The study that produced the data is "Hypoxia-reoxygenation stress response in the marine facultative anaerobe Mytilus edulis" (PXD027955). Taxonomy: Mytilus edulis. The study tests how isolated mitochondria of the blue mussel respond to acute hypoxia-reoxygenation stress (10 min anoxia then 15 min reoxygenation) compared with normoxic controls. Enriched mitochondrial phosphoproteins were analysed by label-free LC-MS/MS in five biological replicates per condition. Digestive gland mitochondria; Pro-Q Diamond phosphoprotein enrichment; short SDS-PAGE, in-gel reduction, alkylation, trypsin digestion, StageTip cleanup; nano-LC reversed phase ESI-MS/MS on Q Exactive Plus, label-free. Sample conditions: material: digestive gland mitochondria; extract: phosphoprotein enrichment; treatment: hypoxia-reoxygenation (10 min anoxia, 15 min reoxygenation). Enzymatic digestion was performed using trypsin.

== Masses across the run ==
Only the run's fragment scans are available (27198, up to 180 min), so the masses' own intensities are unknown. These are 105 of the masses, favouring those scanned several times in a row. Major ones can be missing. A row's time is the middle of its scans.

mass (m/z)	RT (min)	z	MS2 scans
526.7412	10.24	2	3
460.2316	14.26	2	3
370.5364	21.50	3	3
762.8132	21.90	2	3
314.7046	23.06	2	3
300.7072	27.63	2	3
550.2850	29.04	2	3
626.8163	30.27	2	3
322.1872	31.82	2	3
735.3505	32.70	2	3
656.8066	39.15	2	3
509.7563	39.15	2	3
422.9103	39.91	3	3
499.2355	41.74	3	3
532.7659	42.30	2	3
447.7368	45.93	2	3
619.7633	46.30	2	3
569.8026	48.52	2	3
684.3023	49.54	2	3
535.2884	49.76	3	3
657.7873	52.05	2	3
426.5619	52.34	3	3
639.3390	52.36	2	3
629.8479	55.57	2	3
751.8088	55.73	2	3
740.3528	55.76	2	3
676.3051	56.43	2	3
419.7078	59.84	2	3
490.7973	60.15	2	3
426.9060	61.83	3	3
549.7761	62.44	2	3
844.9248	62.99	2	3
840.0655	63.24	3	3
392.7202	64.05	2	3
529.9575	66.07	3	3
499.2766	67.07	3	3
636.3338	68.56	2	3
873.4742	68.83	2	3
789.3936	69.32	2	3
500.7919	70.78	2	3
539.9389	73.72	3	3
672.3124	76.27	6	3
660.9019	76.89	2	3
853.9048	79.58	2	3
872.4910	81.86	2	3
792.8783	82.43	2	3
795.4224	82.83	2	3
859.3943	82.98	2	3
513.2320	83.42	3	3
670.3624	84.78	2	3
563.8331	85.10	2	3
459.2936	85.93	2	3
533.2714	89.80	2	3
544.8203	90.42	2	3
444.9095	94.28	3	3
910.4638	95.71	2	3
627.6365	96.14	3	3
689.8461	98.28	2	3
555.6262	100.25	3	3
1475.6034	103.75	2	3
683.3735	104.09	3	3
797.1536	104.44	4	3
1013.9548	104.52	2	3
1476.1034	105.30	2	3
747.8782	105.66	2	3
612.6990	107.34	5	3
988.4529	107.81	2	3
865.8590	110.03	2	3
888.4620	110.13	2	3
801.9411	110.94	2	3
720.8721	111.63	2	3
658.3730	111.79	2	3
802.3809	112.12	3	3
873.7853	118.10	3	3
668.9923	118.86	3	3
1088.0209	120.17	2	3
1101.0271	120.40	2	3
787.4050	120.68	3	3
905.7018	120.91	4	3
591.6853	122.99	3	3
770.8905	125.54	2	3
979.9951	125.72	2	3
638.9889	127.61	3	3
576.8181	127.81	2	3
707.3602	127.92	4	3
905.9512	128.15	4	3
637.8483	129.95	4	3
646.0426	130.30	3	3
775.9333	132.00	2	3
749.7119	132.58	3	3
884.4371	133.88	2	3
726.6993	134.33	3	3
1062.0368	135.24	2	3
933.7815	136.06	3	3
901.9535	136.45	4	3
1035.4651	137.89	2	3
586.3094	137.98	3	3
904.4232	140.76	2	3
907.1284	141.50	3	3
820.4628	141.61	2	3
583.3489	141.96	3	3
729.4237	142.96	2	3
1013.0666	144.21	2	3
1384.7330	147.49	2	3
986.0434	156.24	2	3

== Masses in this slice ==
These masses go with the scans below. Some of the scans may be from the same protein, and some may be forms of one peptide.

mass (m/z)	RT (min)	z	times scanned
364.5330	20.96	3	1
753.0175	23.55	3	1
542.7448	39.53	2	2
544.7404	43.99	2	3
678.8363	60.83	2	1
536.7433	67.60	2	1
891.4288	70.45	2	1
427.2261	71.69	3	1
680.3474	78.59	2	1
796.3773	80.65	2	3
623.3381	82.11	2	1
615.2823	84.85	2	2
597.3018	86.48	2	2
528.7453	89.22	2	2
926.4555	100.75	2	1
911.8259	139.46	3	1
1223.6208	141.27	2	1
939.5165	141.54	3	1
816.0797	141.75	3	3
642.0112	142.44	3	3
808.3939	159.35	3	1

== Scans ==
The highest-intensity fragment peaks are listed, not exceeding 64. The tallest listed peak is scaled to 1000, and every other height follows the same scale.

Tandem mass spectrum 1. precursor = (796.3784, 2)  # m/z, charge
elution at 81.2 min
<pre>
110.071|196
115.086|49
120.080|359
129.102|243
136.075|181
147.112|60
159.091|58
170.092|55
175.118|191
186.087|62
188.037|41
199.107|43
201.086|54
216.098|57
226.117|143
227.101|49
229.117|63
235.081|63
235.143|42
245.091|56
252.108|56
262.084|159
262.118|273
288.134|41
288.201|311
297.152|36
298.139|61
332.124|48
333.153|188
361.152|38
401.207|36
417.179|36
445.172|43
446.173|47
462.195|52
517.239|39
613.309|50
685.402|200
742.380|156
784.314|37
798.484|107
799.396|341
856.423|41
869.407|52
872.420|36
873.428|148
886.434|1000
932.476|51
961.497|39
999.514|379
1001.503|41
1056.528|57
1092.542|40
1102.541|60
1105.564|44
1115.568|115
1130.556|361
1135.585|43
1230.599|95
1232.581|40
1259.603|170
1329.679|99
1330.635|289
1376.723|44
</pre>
Hits:
1) FNAEMISGPQNDLR, 99%
Peak annotations:
<pre>
110.071|196 <unassigned>
115.086|49 <unassigned>
120.080|359 <imm F>
129.102|243 <unassigned>
136.075|181 <unassigned>
147.112|60 <unassigned>
159.091|58 <unassigned>
170.092|55 <unassigned>
175.118|191 <y1>
186.087|62 <int. NA>
188.037|41 <unassigned>
199.107|43 <unassigned>
201.086|54 <int. AE>
216.098|57 <unassigned>
226.117|143 <int. PQ>
227.101|49 <unassigned>
229.117|63 <int. DL>
235.081|63 <unassigned>
235.143|42 <unassigned>
245.091|56 <b2-NH3>
252.108|56 <unassigned>
262.084|159 <unassigned>
262.118|273 <b2>
288.134|41 <unassigned>
288.201|311 <y2>
297.152|36 <unassigned>
298.139|61 <unassigned>
332.124|48 <int. AEM>
333.153|188 <b3>
361.152|38 <unassigned>
401.207|36 <unassigned>
417.179|36 <unassigned>
445.172|43 <b4-NH3>
446.173|47 <unassigned>
462.195|52 <b4>
517.239|39 <unassigned>
613.309|50 <unassigned>
685.402|200 <unassigned>
742.380|156 <y6>
784.314|37 <unassigned>
798.484|107 <unassigned>
799.396|341 <y7>
856.423|41 <unassigned>
869.407|52 <y8-NH3>
872.420|36 <unassigned>
873.428|148 <unassigned>
886.434|1000 <y8>
932.476|51 <unassigned>
961.497|39 <unassigned>
999.514|379 <y9>
1001.503|41 <unassigned>
1056.528|57 <unassigned>
1092.542|40 <unassigned>
1102.541|60 <unassigned>
1105.564|44 <unassigned>
1115.568|115 <unassigned>
1130.556|361 <y10>
1135.585|43 <unassigned>
1230.599|95 <unassigned>
1232.581|40 <unassigned>
1259.603|170 <y11>
1329.679|99 <unassigned>
1330.635|289 <y12>
1376.723|44 <unassigned>
</pre>

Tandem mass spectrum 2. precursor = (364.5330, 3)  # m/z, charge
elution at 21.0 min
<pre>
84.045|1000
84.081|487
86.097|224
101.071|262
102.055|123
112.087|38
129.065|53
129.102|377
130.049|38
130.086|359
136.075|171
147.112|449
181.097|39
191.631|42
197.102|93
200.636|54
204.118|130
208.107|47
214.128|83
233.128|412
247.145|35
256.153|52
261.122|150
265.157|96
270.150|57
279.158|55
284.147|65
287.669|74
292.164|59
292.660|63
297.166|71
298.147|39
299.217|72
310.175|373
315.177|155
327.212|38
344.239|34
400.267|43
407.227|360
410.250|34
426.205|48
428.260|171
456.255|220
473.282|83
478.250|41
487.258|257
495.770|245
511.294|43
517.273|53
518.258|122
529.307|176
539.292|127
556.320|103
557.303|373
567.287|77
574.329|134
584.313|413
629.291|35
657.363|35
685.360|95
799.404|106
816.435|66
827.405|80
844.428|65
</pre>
Hits:
1) TGRLEQPYK, 99%
Peak annotations:
<pre>
84.045|1000 <imm E-H2O>
84.081|487 <imm K-NH3>
86.097|224 <imm L/I>
101.071|262 <imm Q>
102.055|123 <imm E>
112.087|38 <imm R-NH3>
129.065|53 <unassigned>
129.102|377 <y1-H2O>
130.049|38 <unassigned>
130.086|359 <y1-NH3>
136.075|171 <imm Y>
147.112|449 <y1>
181.097|39 <unassigned>
191.631|42 <unassigned>
197.102|93 <unassigned>
200.636|54 <unassigned>
204.118|130 <y3^2+>
208.107|47 <unassigned>
214.128|83 <int. GR>
233.128|412 <int. PY-CO>
247.145|35 <unassigned>
256.153|52 <unassigned>
261.122|150 <int. PY>
265.157|96 <unassigned>
270.150|57 <b5-H2O^2+>
279.158|55 <b5^2+>
284.147|65 <unassigned>
287.669|74 <unassigned>
292.164|59 <y2-H2O>
292.660|63 <unassigned>
297.166|71 <b3-H2O>
298.147|39 <b3-NH3>
299.217|72 <unassigned>
310.175|373 <y2>
315.177|155 <b3>
327.212|38 <int. GRL>
344.239|34 <unassigned>
400.267|43 <a4>
407.227|360 <y3>
410.250|34 <b4-H2O>
426.205|48 <unassigned>
428.260|171 <b4>
456.255|220 <int. GRLE>
473.282|83 <unassigned>
478.250|41 <unassigned>
487.258|257 <y8-NH3^2+>
495.770|245 <y8^2+>
511.294|43 <unassigned>
517.273|53 <y4-H2O>
518.258|122 <y4-NH3>
529.307|176 <a5>
539.292|127 <b5-H2O>
556.320|103 <unassigned>
557.303|373 <b5>
567.287|77 <unassigned>
574.329|134 <unassigned>
584.313|413 <unassigned>
629.291|35 <unassigned>
657.363|35 <a6>
685.360|95 <b6>
799.404|106 <unassigned>
816.435|66 <unassigned>
827.405|80 <unassigned>
844.428|65 <unassigned>
</pre>

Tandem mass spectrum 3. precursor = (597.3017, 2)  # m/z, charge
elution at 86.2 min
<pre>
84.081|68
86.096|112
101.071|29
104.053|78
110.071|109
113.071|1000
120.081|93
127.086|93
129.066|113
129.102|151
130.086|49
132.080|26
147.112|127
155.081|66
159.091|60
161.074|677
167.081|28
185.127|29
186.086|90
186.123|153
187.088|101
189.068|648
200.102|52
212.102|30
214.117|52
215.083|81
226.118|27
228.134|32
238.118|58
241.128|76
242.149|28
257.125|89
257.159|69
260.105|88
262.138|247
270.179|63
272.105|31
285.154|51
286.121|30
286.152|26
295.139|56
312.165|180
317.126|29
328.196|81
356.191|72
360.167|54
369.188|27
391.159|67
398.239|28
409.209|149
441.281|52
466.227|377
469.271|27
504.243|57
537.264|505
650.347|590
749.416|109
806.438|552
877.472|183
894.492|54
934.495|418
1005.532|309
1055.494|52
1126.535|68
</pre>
Hits:
1) GMAGAGVLAGFDK, 99%
Peak annotations:
<pre>
84.081|68 <imm K-NH3>
86.096|112 <imm L/I>
101.071|29 <int. AG-CO>
104.053|78 <imm M>
110.071|109 <unassigned>
113.071|1000 <unassigned>
120.081|93 <imm F>
127.086|93 <unassigned>
129.066|113 <int. AG>
129.102|151 <y1-H2O>
130.086|49 <y1-NH3>
132.080|26 <unassigned>
147.112|127 <y1>
155.081|66 <unassigned>
159.091|60 <unassigned>
161.074|677 <a2>
167.081|28 <unassigned>
185.127|29 <int. LA>
186.086|90 <int. GAG>
186.123|153 <unassigned>
187.088|101 <unassigned>
189.068|648 <b2>
200.102|52 <int. AGA>
212.102|30 <unassigned>
214.117|52 <unassigned>
215.083|81 <unassigned>
226.118|27 <unassigned>
228.134|32 <int. AGV>
238.118|58 <unassigned>
241.128|76 <unassigned>
242.149|28 <int. LAG>
257.125|89 <int. AGAG>
257.159|69 <unassigned>
260.105|88 <b3>
262.138|247 <y2>
270.179|63 <int. GVL>
272.105|31 <unassigned>
285.154|51 <int. GAGV>
286.121|30 <unassigned>
286.152|26 <unassigned>
295.139|56 <unassigned>
312.165|180 <unassigned>
317.126|29 <b4>
328.196|81 <unassigned>
356.191|72 <unassigned>
360.167|54 <unassigned>
369.188|27 <unassigned>
391.159|67 <int. AGFD>
398.239|28 <unassigned>
409.209|149 <y3>
441.281|52 <unassigned>
466.227|377 <y4>
469.271|27 <unassigned>
504.243|57 <unassigned>
537.264|505 <y5>
650.347|590 <y6>
749.416|109 <y7>
806.438|552 <y8>
877.472|183 <y9>
894.492|54 <unassigned>
934.495|418 <y10>
1005.532|309 <y11>
1055.494|52 <unassigned>
1126.535|68 <unassigned>
</pre>

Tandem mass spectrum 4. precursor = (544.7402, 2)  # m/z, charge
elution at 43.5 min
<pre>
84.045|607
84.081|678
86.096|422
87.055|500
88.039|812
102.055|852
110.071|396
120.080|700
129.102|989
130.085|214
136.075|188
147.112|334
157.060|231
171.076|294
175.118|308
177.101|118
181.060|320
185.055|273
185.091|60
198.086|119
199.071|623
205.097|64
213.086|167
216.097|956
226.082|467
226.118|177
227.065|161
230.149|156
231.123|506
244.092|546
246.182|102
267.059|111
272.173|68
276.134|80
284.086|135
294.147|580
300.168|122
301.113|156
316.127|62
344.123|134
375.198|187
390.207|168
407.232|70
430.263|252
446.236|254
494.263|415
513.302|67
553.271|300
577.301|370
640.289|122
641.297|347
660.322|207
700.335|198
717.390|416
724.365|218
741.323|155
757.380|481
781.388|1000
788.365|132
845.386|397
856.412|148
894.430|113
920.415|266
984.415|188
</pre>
Hits:
1) NEGFM[+15.9949]SLM[+15.9949]K, 99%
Peak annotations:
<pre>
84.045|607 <imm E-H2O>
84.081|678 <imm K-NH3>
86.096|422 <imm L/I>
87.055|500 <a1>
88.039|812 <unassigned>
102.055|852 <imm E>
110.071|396 <unassigned>
120.080|700 <imm F>
129.102|989 <y1-H2O>
130.085|214 <y1-NH3>
136.075|188 <unassigned>
147.112|334 <y1>
157.060|231 <unassigned>
171.076|294 <unassigned>
175.118|308 <unassigned>
177.101|118 <unassigned>
181.060|320 <unassigned>
185.055|273 <unassigned>
185.091|60 <unassigned>
198.086|119 <unassigned>
199.071|623 <unassigned>
205.097|64 <unassigned>
213.086|167 <unassigned>
216.097|956 <a2>
226.082|467 <b2-H2O>
226.118|177 <unassigned>
227.065|161 <b2-NH3>
230.149|156 <y2-CH4SO>
231.123|506 <unassigned>
244.092|546 <b2>
246.182|102 <unassigned>
267.059|111 <unassigned>
272.173|68 <unassigned>
276.134|80 <y2-H2O>
284.086|135 <b3-NH3>
294.147|580 <y2>
300.168|122 <unassigned>
301.113|156 <b3>
316.127|62 <unassigned>
344.123|134 <unassigned>
375.198|187 <unassigned>
390.207|168 <y3-NH3>
407.232|70 <y3>
430.263|252 <y4-CH4SO>
446.236|254 <unassigned>
494.263|415 <y4>
513.302|67 <unassigned>
553.271|300 <unassigned>
577.301|370 <y5-CH4SO>
640.289|122 <unassigned>
641.297|347 <y5>
660.322|207 <unassigned>
700.335|198 <unassigned>
717.390|416 <unassigned>
724.365|218 <y6-CH4SO>
741.323|155 <unassigned>
757.380|481 <unassigned>
781.388|1000 <y7-CH4SO>
788.365|132 <y6>
845.386|397 <y7>
856.412|148 <unassigned>
894.430|113 <unassigned>
920.415|266 <unassigned>
984.415|188 <unassigned>
</pre>

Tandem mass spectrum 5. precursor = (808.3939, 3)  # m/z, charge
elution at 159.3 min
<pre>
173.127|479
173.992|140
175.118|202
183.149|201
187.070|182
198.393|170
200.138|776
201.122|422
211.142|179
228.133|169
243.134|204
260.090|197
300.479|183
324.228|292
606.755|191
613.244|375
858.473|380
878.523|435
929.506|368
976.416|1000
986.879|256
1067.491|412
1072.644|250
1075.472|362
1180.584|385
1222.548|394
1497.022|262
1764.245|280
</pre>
Hits:
1) NIASGGAAGAMSLVFVYSLDYC[+57.0215]R via the M+1 peak, 90%
Peak annotations:
<pre>
173.127|479 <unassigned>
173.992|140 <unassigned>
175.118|202 <y1>
183.149|201 <unassigned>
187.070|182 <unassigned>
198.393|170 <unassigned>
200.138|776 <a2>
201.122|422 <unassigned>
211.142|179 <unassigned>
228.133|169 <b2>
243.134|204 <unassigned>
260.090|197 <unassigned>
300.479|183 <unassigned>
324.228|292 <unassigned>
606.755|191 <unassigned>
613.244|375 <y4>
858.473|380 <unassigned>
878.523|435 <unassigned>
929.506|368 <unassigned>
976.416|1000 <y7>
986.879|256 <unassigned>
1067.491|412 <unassigned>
1072.644|250 <unassigned>
1075.472|362 <y8>
1180.584|385 <unassigned>
1222.548|394 <y9>
1497.022|262 <unassigned>
1764.245|280 <unassigned>
</pre>

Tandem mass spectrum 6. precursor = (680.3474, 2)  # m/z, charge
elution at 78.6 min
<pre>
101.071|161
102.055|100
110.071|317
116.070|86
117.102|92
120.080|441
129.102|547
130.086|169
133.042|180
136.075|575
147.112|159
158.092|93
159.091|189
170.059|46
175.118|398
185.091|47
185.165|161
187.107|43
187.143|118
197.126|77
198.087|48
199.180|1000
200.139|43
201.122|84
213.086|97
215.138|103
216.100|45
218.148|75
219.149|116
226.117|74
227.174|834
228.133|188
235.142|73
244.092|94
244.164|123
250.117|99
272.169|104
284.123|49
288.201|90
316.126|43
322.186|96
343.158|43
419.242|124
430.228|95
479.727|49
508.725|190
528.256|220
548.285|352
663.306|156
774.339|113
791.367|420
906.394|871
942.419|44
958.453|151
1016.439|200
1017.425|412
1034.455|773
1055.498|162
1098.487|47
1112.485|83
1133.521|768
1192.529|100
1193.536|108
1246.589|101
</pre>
Hits:
1) LLVQN[+0.9840]QDEMLR, 99%
Peak annotations:
<pre>
101.071|161 <imm Q>
102.055|100 <imm E>
110.071|317 <unassigned>
116.070|86 <unassigned>
117.102|92 <unassigned>
120.080|441 <unassigned>
129.102|547 <unassigned>
130.086|169 <unassigned>
133.042|180 <unassigned>
136.075|575 <unassigned>
147.112|159 <unassigned>
158.092|93 <y1-NH3>
159.091|189 <unassigned>
170.059|46 <unassigned>
175.118|398 <y1>
185.091|47 <unassigned>
185.165|161 <unassigned>
187.107|43 <unassigned>
187.143|118 <unassigned>
197.126|77 <unassigned>
198.087|48 <unassigned>
199.180|1000 <a2>
200.139|43 <int. VQ-CO>
201.122|84 <unassigned>
213.086|97 <unassigned>
215.138|103 <unassigned>
216.100|45 <unassigned>
218.148|75 <unassigned>
219.149|116 <unassigned>
226.117|74 <unassigned>
227.174|834 <b2>
228.133|188 <int. VQ>
235.142|73 <unassigned>
244.092|94 <int. QN[+0.9840]>
244.164|123 <unassigned>
250.117|99 <unassigned>
272.169|104 <unassigned>
284.123|49 <unassigned>
288.201|90 <y2>
316.126|43 <unassigned>
322.186|96 <unassigned>
343.158|43 <int. VQN[+0.9840]>
419.242|124 <y3>
430.228|95 <unassigned>
479.727|49 <unassigned>
508.725|190 <y8-H2O^2+>
528.256|220 <unassigned>
548.285|352 <y4>
663.306|156 <y5>
774.339|113 <y6-NH3>
791.367|420 <y6>
906.394|871 <y7>
942.419|44 <unassigned>
958.453|151 <unassigned>
1016.439|200 <y8-H2O>
1017.425|412 <y8-NH3>
1034.455|773 <y8>
1055.498|162 <unassigned>
1098.487|47 <unassigned>
1112.485|83 <unassigned>
1133.521|768 <y9>
1192.529|100 <unassigned>
1193.536|108 <unassigned>
1246.589|101 <unassigned>
</pre>

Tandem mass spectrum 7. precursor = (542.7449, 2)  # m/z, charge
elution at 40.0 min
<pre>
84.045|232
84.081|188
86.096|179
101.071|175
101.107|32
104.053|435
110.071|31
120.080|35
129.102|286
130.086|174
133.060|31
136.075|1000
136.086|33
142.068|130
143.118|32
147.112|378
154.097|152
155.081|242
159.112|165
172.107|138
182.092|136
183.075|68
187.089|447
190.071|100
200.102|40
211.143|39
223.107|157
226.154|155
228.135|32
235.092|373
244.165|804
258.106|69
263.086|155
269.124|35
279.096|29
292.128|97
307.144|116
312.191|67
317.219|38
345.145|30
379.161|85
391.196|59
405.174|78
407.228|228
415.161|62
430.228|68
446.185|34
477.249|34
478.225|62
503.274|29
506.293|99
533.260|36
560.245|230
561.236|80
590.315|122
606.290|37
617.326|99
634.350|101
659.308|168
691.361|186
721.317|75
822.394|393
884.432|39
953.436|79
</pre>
Hits:
1) MMMTSGEAVK, 99%
Peak annotations:
<pre>
84.045|232 <imm E-H2O>
84.081|188 <imm K-NH3>
86.096|179 <unassigned>
101.071|175 <unassigned>
101.107|32 <imm K>
104.053|435 <imm M>
110.071|31 <unassigned>
120.080|35 <unassigned>
129.102|286 <y1-H2O>
130.086|174 <y1-NH3>
133.060|31 <unassigned>
136.075|1000 <unassigned>
136.086|33 <unassigned>
142.068|130 <unassigned>
143.118|32 <unassigned>
147.112|378 <y1>
154.097|152 <unassigned>
155.081|242 <unassigned>
159.112|165 <unassigned>
172.107|138 <unassigned>
182.092|136 <unassigned>
183.075|68 <unassigned>
187.089|447 <unassigned>
190.071|100 <unassigned>
200.102|40 <unassigned>
211.143|39 <unassigned>
223.107|157 <unassigned>
226.154|155 <unassigned>
228.135|32 <unassigned>
235.092|373 <a2>
244.165|804 <unassigned>
258.106|69 <int. GEA>
263.086|155 <b2>
269.124|35 <unassigned>
279.096|29 <unassigned>
292.128|97 <unassigned>
307.144|116 <unassigned>
312.191|67 <unassigned>
317.219|38 <y3>
345.145|30 <unassigned>
379.161|85 <unassigned>
391.196|59 <unassigned>
405.174|78 <unassigned>
407.228|228 <unassigned>
415.161|62 <unassigned>
430.228|68 <unassigned>
446.185|34 <unassigned>
477.249|34 <unassigned>
478.225|62 <unassigned>
503.274|29 <y5>
506.293|99 <unassigned>
533.260|36 <unassigned>
560.245|230 <unassigned>
561.236|80 <unassigned>
590.315|122 <y6>
606.290|37 <unassigned>
617.326|99 <unassigned>
634.350|101 <unassigned>
659.308|168 <unassigned>
691.361|186 <y7>
721.317|75 <unassigned>
822.394|393 <y8>
884.432|39 <unassigned>
953.436|79 <y9>
</pre>

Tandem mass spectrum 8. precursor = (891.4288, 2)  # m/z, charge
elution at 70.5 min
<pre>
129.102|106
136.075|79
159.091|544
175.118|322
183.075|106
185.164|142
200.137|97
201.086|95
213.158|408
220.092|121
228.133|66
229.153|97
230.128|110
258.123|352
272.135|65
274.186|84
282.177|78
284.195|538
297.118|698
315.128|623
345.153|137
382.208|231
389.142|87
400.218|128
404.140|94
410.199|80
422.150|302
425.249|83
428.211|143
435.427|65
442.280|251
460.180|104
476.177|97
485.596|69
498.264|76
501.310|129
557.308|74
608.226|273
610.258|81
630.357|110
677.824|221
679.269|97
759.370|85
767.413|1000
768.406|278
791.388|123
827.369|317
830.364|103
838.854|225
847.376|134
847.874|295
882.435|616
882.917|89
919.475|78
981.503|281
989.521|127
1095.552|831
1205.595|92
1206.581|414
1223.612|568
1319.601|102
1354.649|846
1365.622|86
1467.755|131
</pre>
Hits:
1) EANIMQNVDHENIVR, 99%
Peak annotations:
<pre>
129.102|106 <unassigned>
136.075|79 <unassigned>
159.091|544 <unassigned>
175.118|322 <y1>
183.075|106 <b2-H2O>
185.164|142 <int. IV-CO>
200.137|97 <int. NI-CO>
201.086|95 <b2>
213.158|408 <int. IV>
220.092|121 <unassigned>
228.133|66 <int. NI>
229.153|97 <unassigned>
230.128|110 <unassigned>
258.123|352 <unassigned>
272.135|65 <unassigned>
274.186|84 <y2>
282.177|78 <unassigned>
284.195|538 <unassigned>
297.118|698 <b3-H2O>
315.128|623 <b3>
345.153|137 <unassigned>
382.208|231 <unassigned>
389.142|87 <unassigned>
400.218|128 <a4>
404.140|94 <unassigned>
410.199|80 <b4-H2O>
422.150|302 <unassigned>
425.249|83 <unassigned>
428.211|143 <b4>
435.427|65 <unassigned>
442.280|251 <unassigned>
460.180|104 <unassigned>
476.177|97 <unassigned>
485.596|69 <unassigned>
498.264|76 <unassigned>
501.310|129 <y4>
557.308|74 <unassigned>
608.226|273 <unassigned>
610.258|81 <unassigned>
630.357|110 <y5>
677.824|221 <y11^2+>
679.269|97 <unassigned>
759.370|85 <unassigned>
767.413|1000 <y6>
768.406|278 <unassigned>
791.388|123 <y13^2+>
827.369|317 <unassigned>
830.364|103 <unassigned>
838.854|225 <unassigned>
847.376|134 <unassigned>
847.874|295 <unassigned>
882.435|616 <y7>
882.917|89 <precursor-NH3^2+>
919.475|78 <unassigned>
981.503|281 <y8>
989.521|127 <unassigned>
1095.552|831 <y9>
1205.595|92 <y10-H2O>
1206.581|414 <y10-NH3>
1223.612|568 <y10>
1319.601|102 <unassigned>
1354.649|846 <y11>
1365.622|86 <unassigned>
1467.755|131 <y12>
</pre>

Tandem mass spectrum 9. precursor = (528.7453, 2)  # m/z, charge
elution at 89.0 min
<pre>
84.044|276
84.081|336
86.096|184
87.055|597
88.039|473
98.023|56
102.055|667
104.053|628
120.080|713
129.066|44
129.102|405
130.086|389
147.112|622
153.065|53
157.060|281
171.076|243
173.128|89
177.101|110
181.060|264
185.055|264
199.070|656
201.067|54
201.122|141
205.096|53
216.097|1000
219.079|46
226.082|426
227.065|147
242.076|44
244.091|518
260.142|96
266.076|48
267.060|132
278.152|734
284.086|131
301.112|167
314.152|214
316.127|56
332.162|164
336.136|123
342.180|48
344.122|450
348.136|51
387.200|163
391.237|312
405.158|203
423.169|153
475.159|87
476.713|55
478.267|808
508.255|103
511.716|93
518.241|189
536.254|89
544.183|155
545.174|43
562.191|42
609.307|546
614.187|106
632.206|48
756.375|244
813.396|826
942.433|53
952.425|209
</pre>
Compared with scan 4, the neutral mass is about 31.99 Da lighter. Recurring here: scan 4's b2, b3 and y1. Shifted by that mass: that scan's y5 to 609.31, y6 to 756.38, y7 to 813.40.
Hits:
1) NEGFMSLMK, 99%
Peak annotations:
<pre>
84.044|276 <imm E-H2O>
84.081|336 <imm K-NH3>
86.096|184 <imm L/I>
87.055|597 <a1>
88.039|473 <unassigned>
98.023|56 <unassigned>
102.055|667 <imm E>
104.053|628 <imm M>
120.080|713 <imm F>
129.066|44 <unassigned>
129.102|405 <y1-H2O>
130.086|389 <y1-NH3>
147.112|622 <y1>
153.065|53 <unassigned>
157.060|281 <unassigned>
171.076|243 <unassigned>
173.128|89 <int. SL-CO>
177.101|110 <int. GF-CO>
181.060|264 <unassigned>
185.055|264 <unassigned>
199.070|656 <unassigned>
201.067|54 <int. MS-H2O>
201.122|141 <int. SL>
205.096|53 <int. GF>
216.097|1000 <a2>
219.079|46 <int. MS>
226.082|426 <b2-H2O>
227.065|147 <b2-NH3>
242.076|44 <unassigned>
244.091|518 <b2>
260.142|96 <y2-H2O>
266.076|48 <unassigned>
267.060|132 <unassigned>
278.152|734 <y2>
284.086|131 <b3-NH3>
301.112|167 <b3>
314.152|214 <int. MSL-H2O>
316.127|56 <unassigned>
332.162|164 <int. MSL>
336.136|123 <int. GFM>
342.180|48 <unassigned>
344.122|450 <unassigned>
348.136|51 <unassigned>
387.200|163 <unassigned>
391.237|312 <y3>
405.158|203 <unassigned>
423.169|153 <int. GFMS>
475.159|87 <unassigned>
476.713|55 <unassigned>
478.267|808 <y4>
508.255|103 <unassigned>
511.716|93 <unassigned>
518.241|189 <unassigned>
536.254|89 <unassigned>
544.183|155 <unassigned>
545.174|43 <unassigned>
562.191|42 <b5-NH3>
609.307|546 <y5>
614.187|106 <unassigned>
632.206|48 <unassigned>
756.375|244 <y6>
813.396|826 <y7>
942.433|53 <y8>
952.425|209 <unassigned>
</pre>

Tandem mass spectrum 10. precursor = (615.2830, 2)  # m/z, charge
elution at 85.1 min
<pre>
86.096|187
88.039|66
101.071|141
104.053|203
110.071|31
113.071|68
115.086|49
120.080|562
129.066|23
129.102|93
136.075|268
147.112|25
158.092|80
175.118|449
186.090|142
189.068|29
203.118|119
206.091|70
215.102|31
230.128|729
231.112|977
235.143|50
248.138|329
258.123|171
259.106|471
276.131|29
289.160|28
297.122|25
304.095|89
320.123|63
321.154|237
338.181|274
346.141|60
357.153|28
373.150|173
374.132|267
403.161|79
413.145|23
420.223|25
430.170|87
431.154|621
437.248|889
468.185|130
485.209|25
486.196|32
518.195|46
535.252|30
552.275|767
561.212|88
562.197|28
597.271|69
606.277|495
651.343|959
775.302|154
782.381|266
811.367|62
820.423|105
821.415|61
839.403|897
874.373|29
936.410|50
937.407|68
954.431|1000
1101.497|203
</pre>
Hits:
1) QFN[+0.9840]GMVDVYR, 99%
Peak annotations:
<pre>
86.096|187 <unassigned>
88.039|66 <imm D>
101.071|141 <a1>
104.053|203 <imm M>
110.071|31 <unassigned>
113.071|68 <unassigned>
115.086|49 <unassigned>
120.080|562 <imm F>
129.066|23 <unassigned>
129.102|93 <unassigned>
136.075|268 <imm Y>
147.112|25 <unassigned>
158.092|80 <y1-NH3>
175.118|449 <y1>
186.090|142 <unassigned>
189.068|29 <int. GM>
203.118|119 <unassigned>
206.091|70 <unassigned>
215.102|31 <int. VD>
230.128|729 <unassigned>
231.112|977 <unassigned>
235.143|50 <unassigned>
248.138|329 <a2>
258.123|171 <b2-H2O>
259.106|471 <b2-NH3>
276.131|29 <b2>
289.160|28 <unassigned>
297.122|25 <unassigned>
304.095|89 <int. N[+0.9840]GM>
320.123|63 <int. FN[+0.9840]G>
321.154|237 <y2-NH3>
338.181|274 <y2>
346.141|60 <int. MVD>
357.153|28 <unassigned>
373.150|173 <b3-H2O>
374.132|267 <b3-NH3>
403.161|79 <int. N[+0.9840]GMV>
413.145|23 <unassigned>
420.223|25 <y3-NH3>
430.170|87 <b4-H2O>
431.154|621 <b4-NH3>
437.248|889 <y3>
468.185|130 <unassigned>
485.209|25 <unassigned>
486.196|32 <unassigned>
518.195|46 <unassigned>
535.252|30 <y4-NH3>
552.275|767 <y4>
561.212|88 <b5-H2O>
562.197|28 <b5-NH3>
597.271|69 <unassigned>
606.277|495 <precursor-H2O^2+>
651.343|959 <y5>
775.302|154 <b7-H2O>
782.381|266 <y6>
811.367|62 <unassigned>
820.423|105 <unassigned>
821.415|61 <unassigned>
839.403|897 <y7>
874.373|29 <b8-H2O>
936.410|50 <unassigned>
937.407|68 <y8-NH3>
954.431|1000 <y8>
1101.497|203 <y9>
</pre>

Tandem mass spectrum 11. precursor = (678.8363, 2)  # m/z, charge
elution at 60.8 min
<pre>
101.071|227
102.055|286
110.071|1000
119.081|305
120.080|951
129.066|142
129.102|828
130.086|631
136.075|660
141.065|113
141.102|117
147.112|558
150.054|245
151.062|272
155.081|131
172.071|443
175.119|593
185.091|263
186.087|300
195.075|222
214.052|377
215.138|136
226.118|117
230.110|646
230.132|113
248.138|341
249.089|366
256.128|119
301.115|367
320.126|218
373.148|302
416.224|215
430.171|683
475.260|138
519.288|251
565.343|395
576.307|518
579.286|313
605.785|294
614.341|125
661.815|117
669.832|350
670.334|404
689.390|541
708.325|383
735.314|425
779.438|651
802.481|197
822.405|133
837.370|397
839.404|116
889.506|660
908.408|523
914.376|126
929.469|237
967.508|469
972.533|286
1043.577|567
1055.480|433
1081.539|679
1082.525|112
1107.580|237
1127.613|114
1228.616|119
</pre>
Hits:
1) QFNGMVDVYRK, 99%
Peak annotations:
<pre>
101.071|227 <a1>
102.055|286 <unassigned>
110.071|1000 <unassigned>
119.081|305 <unassigned>
120.080|951 <imm F>
129.066|142 <unassigned>
129.102|828 <y1-H2O>
130.086|631 <y1-NH3>
136.075|660 <imm Y>
141.065|113 <unassigned>
141.102|117 <unassigned>
147.112|558 <y1>
150.054|245 <unassigned>
151.062|272 <unassigned>
155.081|131 <unassigned>
172.071|443 <unassigned>
175.119|593 <unassigned>
185.091|263 <unassigned>
186.087|300 <unassigned>
195.075|222 <unassigned>
214.052|377 <unassigned>
215.138|136 <unassigned>
226.118|117 <unassigned>
230.110|646 <unassigned>
230.132|113 <unassigned>
248.138|341 <a2>
249.089|366 <unassigned>
256.128|119 <unassigned>
301.115|367 <unassigned>
320.126|218 <unassigned>
373.148|302 <b3-NH3>
416.224|215 <unassigned>
430.171|683 <b4-NH3>
475.260|138 <unassigned>
519.288|251 <unassigned>
565.343|395 <y4>
576.307|518 <unassigned>
579.286|313 <unassigned>
605.785|294 <b10^2+>
614.341|125 <unassigned>
661.815|117 <unassigned>
669.832|350 <precursor-H2O^2+>
670.334|404 <precursor-H2O^2+ iso1>
689.390|541 <unassigned>
708.325|383 <unassigned>
735.314|425 <unassigned>
779.438|651 <y6>
802.481|197 <unassigned>
822.405|133 <unassigned>
837.370|397 <unassigned>
839.404|116 <unassigned>
889.506|660 <unassigned>
908.408|523 <unassigned>
914.376|126 <unassigned>
929.469|237 <unassigned>
967.508|469 <y8>
972.533|286 <unassigned>
1043.577|567 <unassigned>
1055.480|433 <unassigned>
1081.539|679 <y9>
1082.525|112 <unassigned>
1107.580|237 <unassigned>
1127.613|114 <unassigned>
1228.616|119 <y10>
</pre>
Probably mixed in: NGEFAEEYSGPR, charge 2, m/z 678.30; its peaks: 172.07: b2; 175.12: y1; 301.12: b3; 416.22: y4; 579.29: y5; 708.33: y6; 837.37: y7; 908.41: y8; 1055.48: y9

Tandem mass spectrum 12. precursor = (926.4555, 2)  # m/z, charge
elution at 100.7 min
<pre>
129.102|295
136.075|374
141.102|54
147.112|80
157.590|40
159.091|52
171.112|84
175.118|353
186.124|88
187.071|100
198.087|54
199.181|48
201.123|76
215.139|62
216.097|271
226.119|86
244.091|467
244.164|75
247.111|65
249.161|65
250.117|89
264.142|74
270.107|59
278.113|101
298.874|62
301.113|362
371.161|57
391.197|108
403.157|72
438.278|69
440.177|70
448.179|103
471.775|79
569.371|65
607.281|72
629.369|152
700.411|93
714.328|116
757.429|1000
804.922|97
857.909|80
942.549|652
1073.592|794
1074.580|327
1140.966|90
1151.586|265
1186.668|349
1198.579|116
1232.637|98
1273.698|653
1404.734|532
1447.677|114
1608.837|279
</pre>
Hits:
1) NEGFMSLMK[+57.0215]GAGANVLR, 40%
Peak annotations:
<pre>
129.102|295 <unassigned>
136.075|374 <unassigned>
141.102|54 <unassigned>
147.112|80 <unassigned>
157.590|40 <unassigned>
159.091|52 <unassigned>
171.112|84 <unassigned>
175.118|353 <y1>
186.124|88 <unassigned>
187.071|100 <int. EG>
198.087|54 <unassigned>
199.181|48 <unassigned>
201.123|76 <int. SL>
215.139|62 <unassigned>
216.097|271 <a2>
226.119|86 <unassigned>
244.091|467 <b2>
244.164|75 <unassigned>
247.111|65 <unassigned>
249.161|65 <unassigned>
250.117|89 <unassigned>
264.142|74 <unassigned>
270.107|59 <unassigned>
278.113|101 <unassigned>
298.874|62 <unassigned>
301.113|362 <b3>
371.161|57 <unassigned>
391.197|108 <unassigned>
403.157|72 <unassigned>
438.278|69 <unassigned>
440.177|70 <unassigned>
448.179|103 <b4>
471.775|79 <y9^2+>
569.371|65 <unassigned>
607.281|72 <unassigned>
629.369|152 <y6>
700.411|93 <y7>
714.328|116 <unassigned>
757.429|1000 <y8>
804.922|97 <y15^2+>
857.909|80 <unassigned>
942.549|652 <y9>
1073.592|794 <y10>
1074.580|327 <unassigned>
1140.966|90 <unassigned>
1151.586|265 <unassigned>
1186.668|349 <y11>
1198.579|116 <unassigned>
1232.637|98 <unassigned>
1273.698|653 <y12>
1404.734|532 <y13>
1447.677|114 <unassigned>
1608.837|279 <y15>
</pre>

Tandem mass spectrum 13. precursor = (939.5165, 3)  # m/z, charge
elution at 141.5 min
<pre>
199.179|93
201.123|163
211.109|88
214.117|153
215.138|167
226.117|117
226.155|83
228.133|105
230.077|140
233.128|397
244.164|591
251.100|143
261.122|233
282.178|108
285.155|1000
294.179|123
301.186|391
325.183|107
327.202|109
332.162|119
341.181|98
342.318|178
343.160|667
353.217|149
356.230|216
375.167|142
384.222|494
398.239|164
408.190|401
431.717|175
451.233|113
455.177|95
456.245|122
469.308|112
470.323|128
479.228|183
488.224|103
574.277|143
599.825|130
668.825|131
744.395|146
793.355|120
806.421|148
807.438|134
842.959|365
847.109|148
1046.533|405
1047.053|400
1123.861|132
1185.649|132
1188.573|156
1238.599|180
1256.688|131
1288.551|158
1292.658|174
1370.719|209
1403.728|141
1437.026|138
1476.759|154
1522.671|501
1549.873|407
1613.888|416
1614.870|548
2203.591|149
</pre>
Hits:
1) VANVILNPYFAPLM[+15.9949]ATDEELKLLPK via the M+1 peak, 85%
Peak annotations:
<pre>
199.179|93 <unassigned>
201.123|163 <unassigned>
211.109|88 <unassigned>
214.117|153 <unassigned>
215.138|167 <unassigned>
226.117|117 <unassigned>
226.155|83 <y2-H2O>
228.133|105 <unassigned>
230.077|140 <unassigned>
233.128|397 <unassigned>
244.164|591 <y2>
251.100|143 <unassigned>
261.122|233 <unassigned>
282.178|108 <int. APL>
285.155|1000 <b3>
294.179|123 <unassigned>
301.186|391 <unassigned>
325.183|107 <int. LNP>
327.202|109 <int. NVI>
332.162|119 <int. LM[+15.9949]A>
341.181|98 <unassigned>
342.318|178 <unassigned>
343.160|667 <unassigned>
353.217|149 <unassigned>
356.230|216 <a4>
375.167|142 <int. NPY>
384.222|494 <b4>
398.239|164 <int. ANVI>
408.190|401 <int. PYF>
431.717|175 <unassigned>
451.233|113 <unassigned>
455.177|95 <unassigned>
456.245|122 <unassigned>
469.308|112 <unassigned>
470.323|128 <y4>
479.228|183 <int. PYFA>
488.224|103 <unassigned>
574.277|143 <unassigned>
599.825|130 <unassigned>
668.825|131 <unassigned>
744.395|146 <unassigned>
793.355|120 <unassigned>
806.421|148 <unassigned>
807.438|134 <y14^2+>
842.959|365 <y15^2+>
847.109|148 <unassigned>
1046.533|405 <y18^2+>
1047.053|400 <unassigned>
1123.861|132 <unassigned>
1185.649|132 <y10>
1188.573|156 <unassigned>
1238.599|180 <unassigned>
1256.688|131 <y11>
1288.551|158 <unassigned>
1292.658|174 <unassigned>
1370.719|209 <unassigned>
1403.728|141 <y12>
1437.026|138 <unassigned>
1476.759|154 <unassigned>
1522.671|501 <unassigned>
1549.873|407 <y14-CH4SO>
1613.888|416 <y14>
1614.870|548 <unassigned>
2203.591|149 <unassigned>
</pre>

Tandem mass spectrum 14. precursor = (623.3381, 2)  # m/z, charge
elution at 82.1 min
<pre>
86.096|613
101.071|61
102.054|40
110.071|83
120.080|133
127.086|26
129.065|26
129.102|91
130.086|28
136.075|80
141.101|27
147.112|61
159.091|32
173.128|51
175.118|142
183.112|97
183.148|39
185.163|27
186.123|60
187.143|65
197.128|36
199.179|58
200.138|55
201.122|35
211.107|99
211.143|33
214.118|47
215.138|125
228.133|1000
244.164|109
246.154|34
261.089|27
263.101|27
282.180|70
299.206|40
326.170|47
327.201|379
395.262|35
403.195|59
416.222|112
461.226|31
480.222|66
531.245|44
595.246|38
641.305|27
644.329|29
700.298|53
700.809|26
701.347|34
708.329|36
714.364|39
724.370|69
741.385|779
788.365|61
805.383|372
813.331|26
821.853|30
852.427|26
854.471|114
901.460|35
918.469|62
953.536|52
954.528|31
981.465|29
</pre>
Hits: no peptide assigned

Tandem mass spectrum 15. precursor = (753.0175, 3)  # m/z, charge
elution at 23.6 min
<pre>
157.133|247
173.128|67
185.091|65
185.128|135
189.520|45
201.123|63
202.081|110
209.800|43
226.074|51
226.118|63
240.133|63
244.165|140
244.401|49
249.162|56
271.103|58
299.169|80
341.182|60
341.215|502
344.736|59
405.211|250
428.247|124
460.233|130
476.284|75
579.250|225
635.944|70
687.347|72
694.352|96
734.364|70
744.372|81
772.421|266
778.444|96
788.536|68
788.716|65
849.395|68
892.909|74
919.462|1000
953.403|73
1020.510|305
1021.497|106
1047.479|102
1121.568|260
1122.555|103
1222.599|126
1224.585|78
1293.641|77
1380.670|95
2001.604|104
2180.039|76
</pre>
Hits:
1) LANSSSNDSSATTTPQHESPPK via the M+1 peak, 80%
2) LANSSSN[+0.9840]DSSATTTPQHESPPK, 20%
Peak annotations (best match):
<pre>
157.133|247 <a2>
173.128|67 <unassigned>
185.091|65 <int. SP>
185.128|135 <b2>
189.520|45 <unassigned>
201.123|63 <unassigned>
202.081|110 <int. NS>
209.800|43 <unassigned>
226.074|51 <unassigned>
226.118|63 <int. PQ>
240.133|63 <unassigned>
244.165|140 <y2>
244.401|49 <unassigned>
249.162|56 <unassigned>
271.103|58 <unassigned>
299.169|80 <b3>
341.182|60 <unassigned>
341.215|502 <y3>
344.736|59 <unassigned>
405.211|250 <unassigned>
428.247|124 <y4>
460.233|130 <y8^2+>
476.284|75 <unassigned>
579.250|225 <int. PQHES>
635.944|70 <unassigned>
687.347|72 <unassigned>
694.352|96 <y6>
734.364|70 <y14^2+>
744.372|81 <unassigned>
772.421|266 <unassigned>
778.444|96 <unassigned>
788.536|68 <unassigned>
788.716|65 <unassigned>
849.395|68 <unassigned>
892.909|74 <unassigned>
919.462|1000 <y8>
953.403|73 <unassigned>
1020.510|305 <y9>
1021.497|106 <unassigned>
1047.479|102 <unassigned>
1121.568|260 <y10>
1122.555|103 <unassigned>
1222.599|126 <y11>
1224.585|78 <unassigned>
1293.641|77 <y12>
1380.670|95 <y13>
2001.604|104 <unassigned>
2180.039|76 <unassigned>
</pre>

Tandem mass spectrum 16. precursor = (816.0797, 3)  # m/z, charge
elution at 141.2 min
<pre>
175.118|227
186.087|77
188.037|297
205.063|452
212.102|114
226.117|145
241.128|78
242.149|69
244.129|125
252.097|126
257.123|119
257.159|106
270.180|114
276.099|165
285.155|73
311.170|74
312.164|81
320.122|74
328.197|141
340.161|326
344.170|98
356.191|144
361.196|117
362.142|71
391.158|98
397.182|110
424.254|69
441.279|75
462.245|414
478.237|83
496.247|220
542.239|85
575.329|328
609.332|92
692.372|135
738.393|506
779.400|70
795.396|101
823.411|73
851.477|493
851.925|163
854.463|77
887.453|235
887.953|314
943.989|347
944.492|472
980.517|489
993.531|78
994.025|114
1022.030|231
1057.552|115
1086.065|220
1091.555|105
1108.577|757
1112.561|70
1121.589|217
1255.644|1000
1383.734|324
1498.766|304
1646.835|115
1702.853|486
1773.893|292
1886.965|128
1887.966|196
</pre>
Hits:
1) GM[+15.9949]AGAGVLAGFDKFQELYITWR, 99%
Peak annotations:
<pre>
175.118|227 <y1>
186.087|77 <int. GAG>
188.037|297 <unassigned>
205.063|452 <b2>
212.102|114 <b3-CH4SO>
226.117|145 <unassigned>
241.128|78 <unassigned>
242.149|69 <int. LAG>
244.129|125 <int. DK>
252.097|126 <unassigned>
257.123|119 <int. AGAG>
257.159|106 <unassigned>
270.180|114 <int. GVL>
276.099|165 <b3>
285.155|73 <int. GAGV>
311.170|74 <unassigned>
312.164|81 <unassigned>
320.122|74 <int. GFD>
328.197|141 <unassigned>
340.161|326 <b5-CH4SO>
344.170|98 <y2-NH3>
356.191|144 <unassigned>
361.196|117 <y2>
362.142|71 <unassigned>
391.158|98 <int. AGFD>
397.182|110 <b6-CH4SO>
424.254|69 <unassigned>
441.279|75 <unassigned>
462.245|414 <y3>
478.237|83 <unassigned>
496.247|220 <b7-CH4SO>
542.239|85 <b7-H2O>
575.329|328 <y4>
609.332|92 <b8-CH4SO>
692.372|135 <y10^2+>
738.393|506 <y5>
779.400|70 <unassigned>
795.396|101 <unassigned>
823.411|73 <y12^2+>
851.477|493 <y6>
851.925|163 <y13^2+>
854.463|77 <unassigned>
887.453|235 <y14^2+>
887.953|314 <y14^2+ iso1>
943.989|347 <y15^2+>
944.492|472 <y15^2+ iso1>
980.517|489 <y7>
993.531|78 <y16^2+>
994.025|114 <y16^2+ iso1>
1022.030|231 <y17^2+>
1057.552|115 <y18^2+>
1086.065|220 <y19^2+>
1091.555|105 <y8-NH3>
1108.577|757 <y8>
1112.561|70 <unassigned>
1121.589|217 <y20^2+>
1255.644|1000 <y9>
1383.734|324 <y10>
1498.766|304 <y11>
1646.835|115 <unassigned>
1702.853|486 <y13>
1773.893|292 <y14>
1886.965|128 <y15>
1887.966|196 <y15 iso1>
</pre>

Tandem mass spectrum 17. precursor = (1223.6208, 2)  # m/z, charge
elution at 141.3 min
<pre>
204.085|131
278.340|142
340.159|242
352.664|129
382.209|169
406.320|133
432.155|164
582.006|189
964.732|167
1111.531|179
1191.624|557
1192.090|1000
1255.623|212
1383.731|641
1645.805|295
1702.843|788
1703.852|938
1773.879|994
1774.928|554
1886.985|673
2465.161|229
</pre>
The same neutral mass as scan 16, in a different charge state and at about the same time. Shared peaks include that scan's y9, y10, y13, y14 and y15.
Hits:
1) GM[+15.9949]AGAGVLAGFDKFQELYITWR, 90%
Peak annotations:
<pre>
204.085|131 <unassigned>
278.340|142 <unassigned>
340.159|242 <b5-CH4SO>
352.664|129 <unassigned>
382.209|169 <unassigned>
406.320|133 <unassigned>
432.155|164 <unassigned>
582.006|189 <unassigned>
964.732|167 <unassigned>
1111.531|179 <unassigned>
1191.624|557 <unassigned>
1192.090|1000 <unassigned>
1255.623|212 <y9>
1383.731|641 <y10>
1645.805|295 <y12>
1702.843|788 <y13>
1703.852|938 <y13 iso1>
1773.879|994 <y14>
1774.928|554 <unassigned>
1886.985|673 <y15>
2465.161|229 <unassigned>
</pre>

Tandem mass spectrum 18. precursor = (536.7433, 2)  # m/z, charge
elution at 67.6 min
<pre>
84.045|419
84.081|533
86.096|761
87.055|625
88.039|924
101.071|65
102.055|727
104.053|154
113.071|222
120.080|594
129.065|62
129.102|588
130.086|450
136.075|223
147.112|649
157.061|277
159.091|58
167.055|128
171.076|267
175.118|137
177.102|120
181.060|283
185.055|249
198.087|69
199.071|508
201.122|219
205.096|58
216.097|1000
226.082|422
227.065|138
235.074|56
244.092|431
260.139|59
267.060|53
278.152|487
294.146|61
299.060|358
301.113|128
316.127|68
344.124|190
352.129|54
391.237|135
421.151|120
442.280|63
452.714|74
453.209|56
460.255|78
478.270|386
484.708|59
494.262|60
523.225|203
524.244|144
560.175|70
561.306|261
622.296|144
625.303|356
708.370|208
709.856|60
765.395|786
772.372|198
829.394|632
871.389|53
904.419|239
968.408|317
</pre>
Against scan 4, this peptide measures about 15.99 Da lighter. Shared peaks include scan 4's b2, b3 and y1. Moved by the same mass: scan 4's y2 to 278.15, y3 to 391.24, y4 to 478.27, y5 to 625.30, y6 to 772.37.
Hits:
1) NEGFM[+15.9949]SLMK, 99%
Peak annotations:
<pre>
84.045|419 <imm E-H2O>
84.081|533 <imm K-NH3>
86.096|761 <imm L/I>
87.055|625 <a1>
88.039|924 <unassigned>
101.071|65 <unassigned>
102.055|727 <imm E>
104.053|154 <imm M>
113.071|222 <unassigned>
120.080|594 <imm F>
129.065|62 <unassigned>
129.102|588 <y1-H2O>
130.086|450 <y1-NH3>
136.075|223 <unassigned>
147.112|649 <y1>
157.061|277 <unassigned>
159.091|58 <unassigned>
167.055|128 <unassigned>
171.076|267 <unassigned>
175.118|137 <unassigned>
177.102|120 <int. GF-CO>
181.060|283 <unassigned>
185.055|249 <unassigned>
198.087|69 <unassigned>
199.071|508 <unassigned>
201.122|219 <int. SL>
205.096|58 <int. GF>
216.097|1000 <a2>
226.082|422 <b2-H2O>
227.065|138 <b2-NH3>
235.074|56 <int. M[+15.9949]S>
244.092|431 <b2>
260.139|59 <unassigned>
267.060|53 <unassigned>
278.152|487 <y2>
294.146|61 <unassigned>
299.060|358 <unassigned>
301.113|128 <b3>
316.127|68 <unassigned>
344.124|190 <unassigned>
352.129|54 <int. GFM[+15.9949]>
391.237|135 <y3>
421.151|120 <unassigned>
442.280|63 <unassigned>
452.714|74 <unassigned>
453.209|56 <unassigned>
460.255|78 <y4-H2O>
478.270|386 <y4>
484.708|59 <unassigned>
494.262|60 <unassigned>
523.225|203 <unassigned>
524.244|144 <unassigned>
560.175|70 <unassigned>
561.306|261 <y5-CH4SO>
622.296|144 <unassigned>
625.303|356 <y5>
708.370|208 <y6-CH4SO>
709.856|60 <unassigned>
765.395|786 <y7-CH4SO>
772.372|198 <y6>
829.394|632 <y7>
871.389|53 <unassigned>
904.419|239 <unassigned>
968.408|317 <unassigned>
</pre>

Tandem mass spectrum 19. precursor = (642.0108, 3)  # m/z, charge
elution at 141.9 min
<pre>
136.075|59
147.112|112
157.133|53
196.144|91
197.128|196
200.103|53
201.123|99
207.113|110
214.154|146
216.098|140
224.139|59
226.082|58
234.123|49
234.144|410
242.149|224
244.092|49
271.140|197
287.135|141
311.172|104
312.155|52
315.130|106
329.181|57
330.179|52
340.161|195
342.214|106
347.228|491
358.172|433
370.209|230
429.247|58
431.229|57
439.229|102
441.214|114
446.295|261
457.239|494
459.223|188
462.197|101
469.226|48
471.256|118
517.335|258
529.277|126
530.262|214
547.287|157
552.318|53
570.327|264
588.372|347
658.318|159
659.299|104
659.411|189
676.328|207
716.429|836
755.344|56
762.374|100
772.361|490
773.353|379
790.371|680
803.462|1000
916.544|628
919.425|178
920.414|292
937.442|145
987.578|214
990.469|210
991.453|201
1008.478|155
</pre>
Hits:
1) QLSFAENFALSGAAAVISK, 99%
Peak annotations:
<pre>
136.075|59 <unassigned>
147.112|112 <y1>
157.133|53 <unassigned>
196.144|91 <unassigned>
197.128|196 <unassigned>
200.103|53 <int. GAA>
201.123|99 <int. LS>
207.113|110 <unassigned>
214.154|146 <a2>
216.098|140 <int. SGA>
224.139|59 <b2-H2O>
226.082|58 <int. EN-H2O>
234.123|49 <unassigned>
234.144|410 <y2>
242.149|224 <b2>
244.092|49 <int. EN>
271.140|197 <int. GAAA>
287.135|141 <int. SGAA>
311.172|104 <b3-H2O>
312.155|52 <b3-NH3>
315.130|106 <int. AEN>
329.181|57 <b3>
330.179|52 <unassigned>
340.161|195 <unassigned>
342.214|106 <unassigned>
347.228|491 <y3>
358.172|433 <unassigned>
370.209|230 <unassigned>
429.247|58 <unassigned>
431.229|57 <unassigned>
439.229|102 <unassigned>
441.214|114 <unassigned>
446.295|261 <y4>
457.239|494 <unassigned>
459.223|188 <b4-NH3>
462.197|101 <int. FAEN>
469.226|48 <unassigned>
471.256|118 <unassigned>
517.335|258 <y5>
529.277|126 <b5-H2O>
530.262|214 <b5-NH3>
547.287|157 <b5>
552.318|53 <unassigned>
570.327|264 <unassigned>
588.372|347 <y6>
658.318|159 <b6-H2O>
659.299|104 <b6-NH3>
659.411|189 <y7>
676.328|207 <b6>
716.429|836 <y8>
755.344|56 <unassigned>
762.374|100 <a7>
772.361|490 <b7-H2O>
773.353|379 <unassigned>
790.371|680 <b7>
803.462|1000 <y9>
916.544|628 <y10>
919.425|178 <b8-H2O>
920.414|292 <b8-NH3>
937.442|145 <b8>
987.578|214 <y11>
990.469|210 <b9-H2O>
991.453|201 <b9-NH3>
1008.478|155 <b9>
</pre>

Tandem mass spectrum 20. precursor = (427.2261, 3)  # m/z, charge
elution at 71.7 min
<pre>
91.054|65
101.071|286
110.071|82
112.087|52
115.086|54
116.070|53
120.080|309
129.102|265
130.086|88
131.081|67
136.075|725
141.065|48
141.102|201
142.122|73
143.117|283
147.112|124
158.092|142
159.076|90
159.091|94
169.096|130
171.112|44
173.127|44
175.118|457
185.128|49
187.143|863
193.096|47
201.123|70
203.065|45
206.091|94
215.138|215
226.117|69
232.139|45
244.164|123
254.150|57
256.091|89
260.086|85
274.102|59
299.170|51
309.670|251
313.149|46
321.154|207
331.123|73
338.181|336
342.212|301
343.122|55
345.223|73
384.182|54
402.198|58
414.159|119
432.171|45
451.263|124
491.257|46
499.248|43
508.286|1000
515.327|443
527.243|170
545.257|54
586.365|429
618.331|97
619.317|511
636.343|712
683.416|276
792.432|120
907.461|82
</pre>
Hits:
1) TIASDGVQGLYR, 99%
Peak annotations:
<pre>
91.054|65 <unassigned>
101.071|286 <imm Q>
110.071|82 <unassigned>
112.087|52 <imm R-NH3>
115.086|54 <unassigned>
116.070|53 <unassigned>
120.080|309 <unassigned>
129.102|265 <unassigned>
130.086|88 <unassigned>
131.081|67 <int. AS-CO>
136.075|725 <imm Y>
141.065|48 <int. AS-H2O>
141.102|201 <unassigned>
142.122|73 <unassigned>
143.117|283 <int. GL-CO>
147.112|124 <unassigned>
158.092|142 <y1-NH3>
159.076|90 <int. AS>
159.091|94 <unassigned>
169.096|130 <unassigned>
171.112|44 <int. GL>
173.127|44 <unassigned>
175.118|457 <y1>
185.128|49 <int. IA>
187.143|863 <a2>
193.096|47 <unassigned>
201.123|70 <unassigned>
203.065|45 <int. SD>
206.091|94 <unassigned>
215.138|215 <b2>
226.117|69 <unassigned>
232.139|45 <unassigned>
244.164|123 <unassigned>
254.150|57 <unassigned>
256.091|89 <int. ASD-H2O>
260.086|85 <int. SDG>
274.102|59 <int. ASD>
299.170|51 <int. QGL>
309.670|251 <unassigned>
313.149|46 <unassigned>
321.154|207 <y2-NH3>
331.123|73 <int. ASDG>
338.181|336 <y2>
342.212|301 <unassigned>
343.122|55 <unassigned>
345.223|73 <unassigned>
384.182|54 <unassigned>
402.198|58 <unassigned>
414.159|119 <unassigned>
432.171|45 <unassigned>
451.263|124 <y3>
491.257|46 <y4-NH3>
499.248|43 <unassigned>
508.286|1000 <y4>
515.327|443 <unassigned>
527.243|170 <b6-H2O>
545.257|54 <b6>
586.365|429 <unassigned>
618.331|97 <unassigned>
619.317|511 <y5-NH3>
636.343|712 <y5>
683.416|276 <unassigned>
792.432|120 <y7>
907.461|82 <y8>
</pre>

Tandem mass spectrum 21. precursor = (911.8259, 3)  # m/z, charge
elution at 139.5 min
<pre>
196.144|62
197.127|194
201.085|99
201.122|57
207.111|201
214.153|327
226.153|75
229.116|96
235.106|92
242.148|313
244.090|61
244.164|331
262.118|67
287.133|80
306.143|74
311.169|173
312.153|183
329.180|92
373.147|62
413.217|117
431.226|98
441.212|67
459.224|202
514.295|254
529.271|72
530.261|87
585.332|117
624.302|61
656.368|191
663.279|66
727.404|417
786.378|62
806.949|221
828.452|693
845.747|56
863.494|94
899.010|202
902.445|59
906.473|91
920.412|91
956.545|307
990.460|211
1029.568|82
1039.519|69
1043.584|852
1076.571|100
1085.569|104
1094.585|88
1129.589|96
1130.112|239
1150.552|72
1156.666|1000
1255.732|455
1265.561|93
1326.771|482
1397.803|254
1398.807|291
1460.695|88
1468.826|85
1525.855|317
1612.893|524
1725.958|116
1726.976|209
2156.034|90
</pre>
Relative to scan 19, this peptide measures about 809.45 Da heavier. Recurring here: scan 19's b2 and b3. Moved by the same mass: that scan's y1 to 956.55 (y9 here), y2 to 1043.58 (y10 here), y3 to 1156.67 (y11 here), y4 to 1255.73 (y12 here), y5 to 1326.77 (y13 here).
Hits:
1) QLSFAENFALSGAAAVISKTAAAPIER, 99%
Peak annotations:
<pre>
196.144|62 <unassigned>
197.127|194 <unassigned>
201.085|99 <int. AE>
201.122|57 <int. LS>
207.111|201 <int. SF-CO>
214.153|327 <a2>
226.153|75 <unassigned>
229.116|96 <unassigned>
235.106|92 <int. SF>
242.148|313 <b2>
244.090|61 <int. EN>
244.164|331 <unassigned>
262.118|67 <int. NF>
287.133|80 <y2-NH3>
306.143|74 <int. SFA>
311.169|173 <b3-H2O>
312.153|183 <b3-NH3>
329.180|92 <b3>
373.147|62 <unassigned>
413.217|117 <unassigned>
431.226|98 <unassigned>
441.212|67 <unassigned>
459.224|202 <b4-NH3>
514.295|254 <y4>
529.271|72 <b5-H2O>
530.261|87 <b5-NH3>
585.332|117 <y5>
624.302|61 <unassigned>
656.368|191 <y6>
663.279|66 <unassigned>
727.404|417 <y7>
786.378|62 <unassigned>
806.949|221 <y17^2+>
828.452|693 <y8>
845.747|56 <unassigned>
863.494|94 <y18^2+>
899.010|202 <y19^2+>
902.445|59 <unassigned>
906.473|91 <unassigned>
920.412|91 <b8-NH3>
956.545|307 <y9>
990.460|211 <b9-H2O>
1029.568|82 <y21^2+>
1039.519|69 <unassigned>
1043.584|852 <y10>
1076.571|100 <unassigned>
1085.569|104 <y22-NH3^2+>
1094.585|88 <unassigned>
1129.589|96 <unassigned>
1130.112|239 <unassigned>
1150.552|72 <unassigned>
1156.666|1000 <y11>
1255.732|455 <y12>
1265.561|93 <unassigned>
1326.771|482 <y13>
1397.803|254 <y14>
1398.807|291 <y14 iso1>
1460.695|88 <b15-H2O>
1468.826|85 <y15>
1525.855|317 <y16>
1612.893|524 <y17>
1725.958|116 <unassigned>
1726.976|209 <unassigned>
2156.034|90 <unassigned>
</pre>

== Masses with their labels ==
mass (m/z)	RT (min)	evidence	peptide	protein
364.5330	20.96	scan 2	TGRLEQPYK	ADP/ATP translocase (A0A8S3TBB4)
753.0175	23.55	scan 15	LANSSSNDSSATTTPQHESPPK via the M+1 peak (uncertain)	non-specific protein-tyrosine kinase (A0A8S3PQR1)
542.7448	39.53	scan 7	MMMTSGEAVK	ADP/ATP translocase (A0A8S3TBB4)
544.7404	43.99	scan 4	NEGFM[+15.9949]SLM[+15.9949]K	ADP/ATP translocase (A0A8S3TBB4)
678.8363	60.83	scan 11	QFNGMVDVYRK	ADP/ATP translocase (A0A8S3TBB4)
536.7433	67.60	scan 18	NEGFM[+15.9949]SLMK	ADP/ATP translocase (A0A8S3TBB4)
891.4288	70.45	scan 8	EANIMQNVDHENIVR	non-specific protein-tyrosine kinase (A0A8S3PQR1)
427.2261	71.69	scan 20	TIASDGVQGLYR	ADP/ATP translocase (A0A8S3TBB4)
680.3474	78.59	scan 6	LLVQN[+0.9840]QDEMLR	ADP/ATP translocase (A0A8S3TBB4)
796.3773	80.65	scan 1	FNAEMISGPQNDLR	non-specific protein-tyrosine kinase (A0A8S3PQR1)
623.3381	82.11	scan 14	unlabelled	-
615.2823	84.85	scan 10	QFN[+0.9840]GMVDVYR	ADP/ATP translocase (A0A8S3TBB4)
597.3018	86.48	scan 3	GMAGAGVLAGFDK	ADP/ATP translocase (A0A8S3TBB4)
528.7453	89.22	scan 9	NEGFMSLMK	ADP/ATP translocase (A0A8S3TBB4)
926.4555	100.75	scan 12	NEGFMSLMK[+57.0215]GAGANVLR (only a guess)	ADP/ATP translocase (A0A8S3TBB4), if the peptide is right
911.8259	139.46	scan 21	QLSFAENFALSGAAAVISKTAAAPIER	ADP/ATP translocase (A0A8S3TBB4)
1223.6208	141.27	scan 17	GM[+15.9949]AGAGVLAGFDKFQELYITWR	ADP/ATP translocase (A0A8S3TBB4)
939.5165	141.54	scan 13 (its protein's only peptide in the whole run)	VANVILNPYFAPLM[+15.9949]ATDEELKLLPK via the M+1 peak	NCEH1 (A0A8S3V6G0) (rests on one peptide)
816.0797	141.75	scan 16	GM[+15.9949]AGAGVLAGFDKFQELYITWR	ADP/ATP translocase (A0A8S3TBB4)
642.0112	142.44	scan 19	QLSFAENFALSGAAAVISK	ADP/ATP translocase (A0A8S3TBB4)
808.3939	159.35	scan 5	NIASGGAAGAMSLVFVYSLDYC[+57.0215]R via the M+1 peak	ADP/ATP translocase (A0A8S3TBB4)

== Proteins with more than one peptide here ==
- Scans 1, 8 and 15: 3 peptides of non-specific protein-tyrosine kinase (MEDL_1664, A0A8S3PQR1). These scans cover residues 105-119, 460-473 and 604-625 of its 1434 residues.
- Scans 2, 3, 4, 5, 6, 7, 9, 10, 11, 16, 17, 18, 19, 20 and 21: 12 peptides of ADP/ATP translocase (MEDL_43957, A0A8S3TBB4). These scans cover residues 28-54, 57-76, 138-160, 177-199, 261-270, 284-292 and 301-322 of its 327 residues. Scan 12 may belong here too.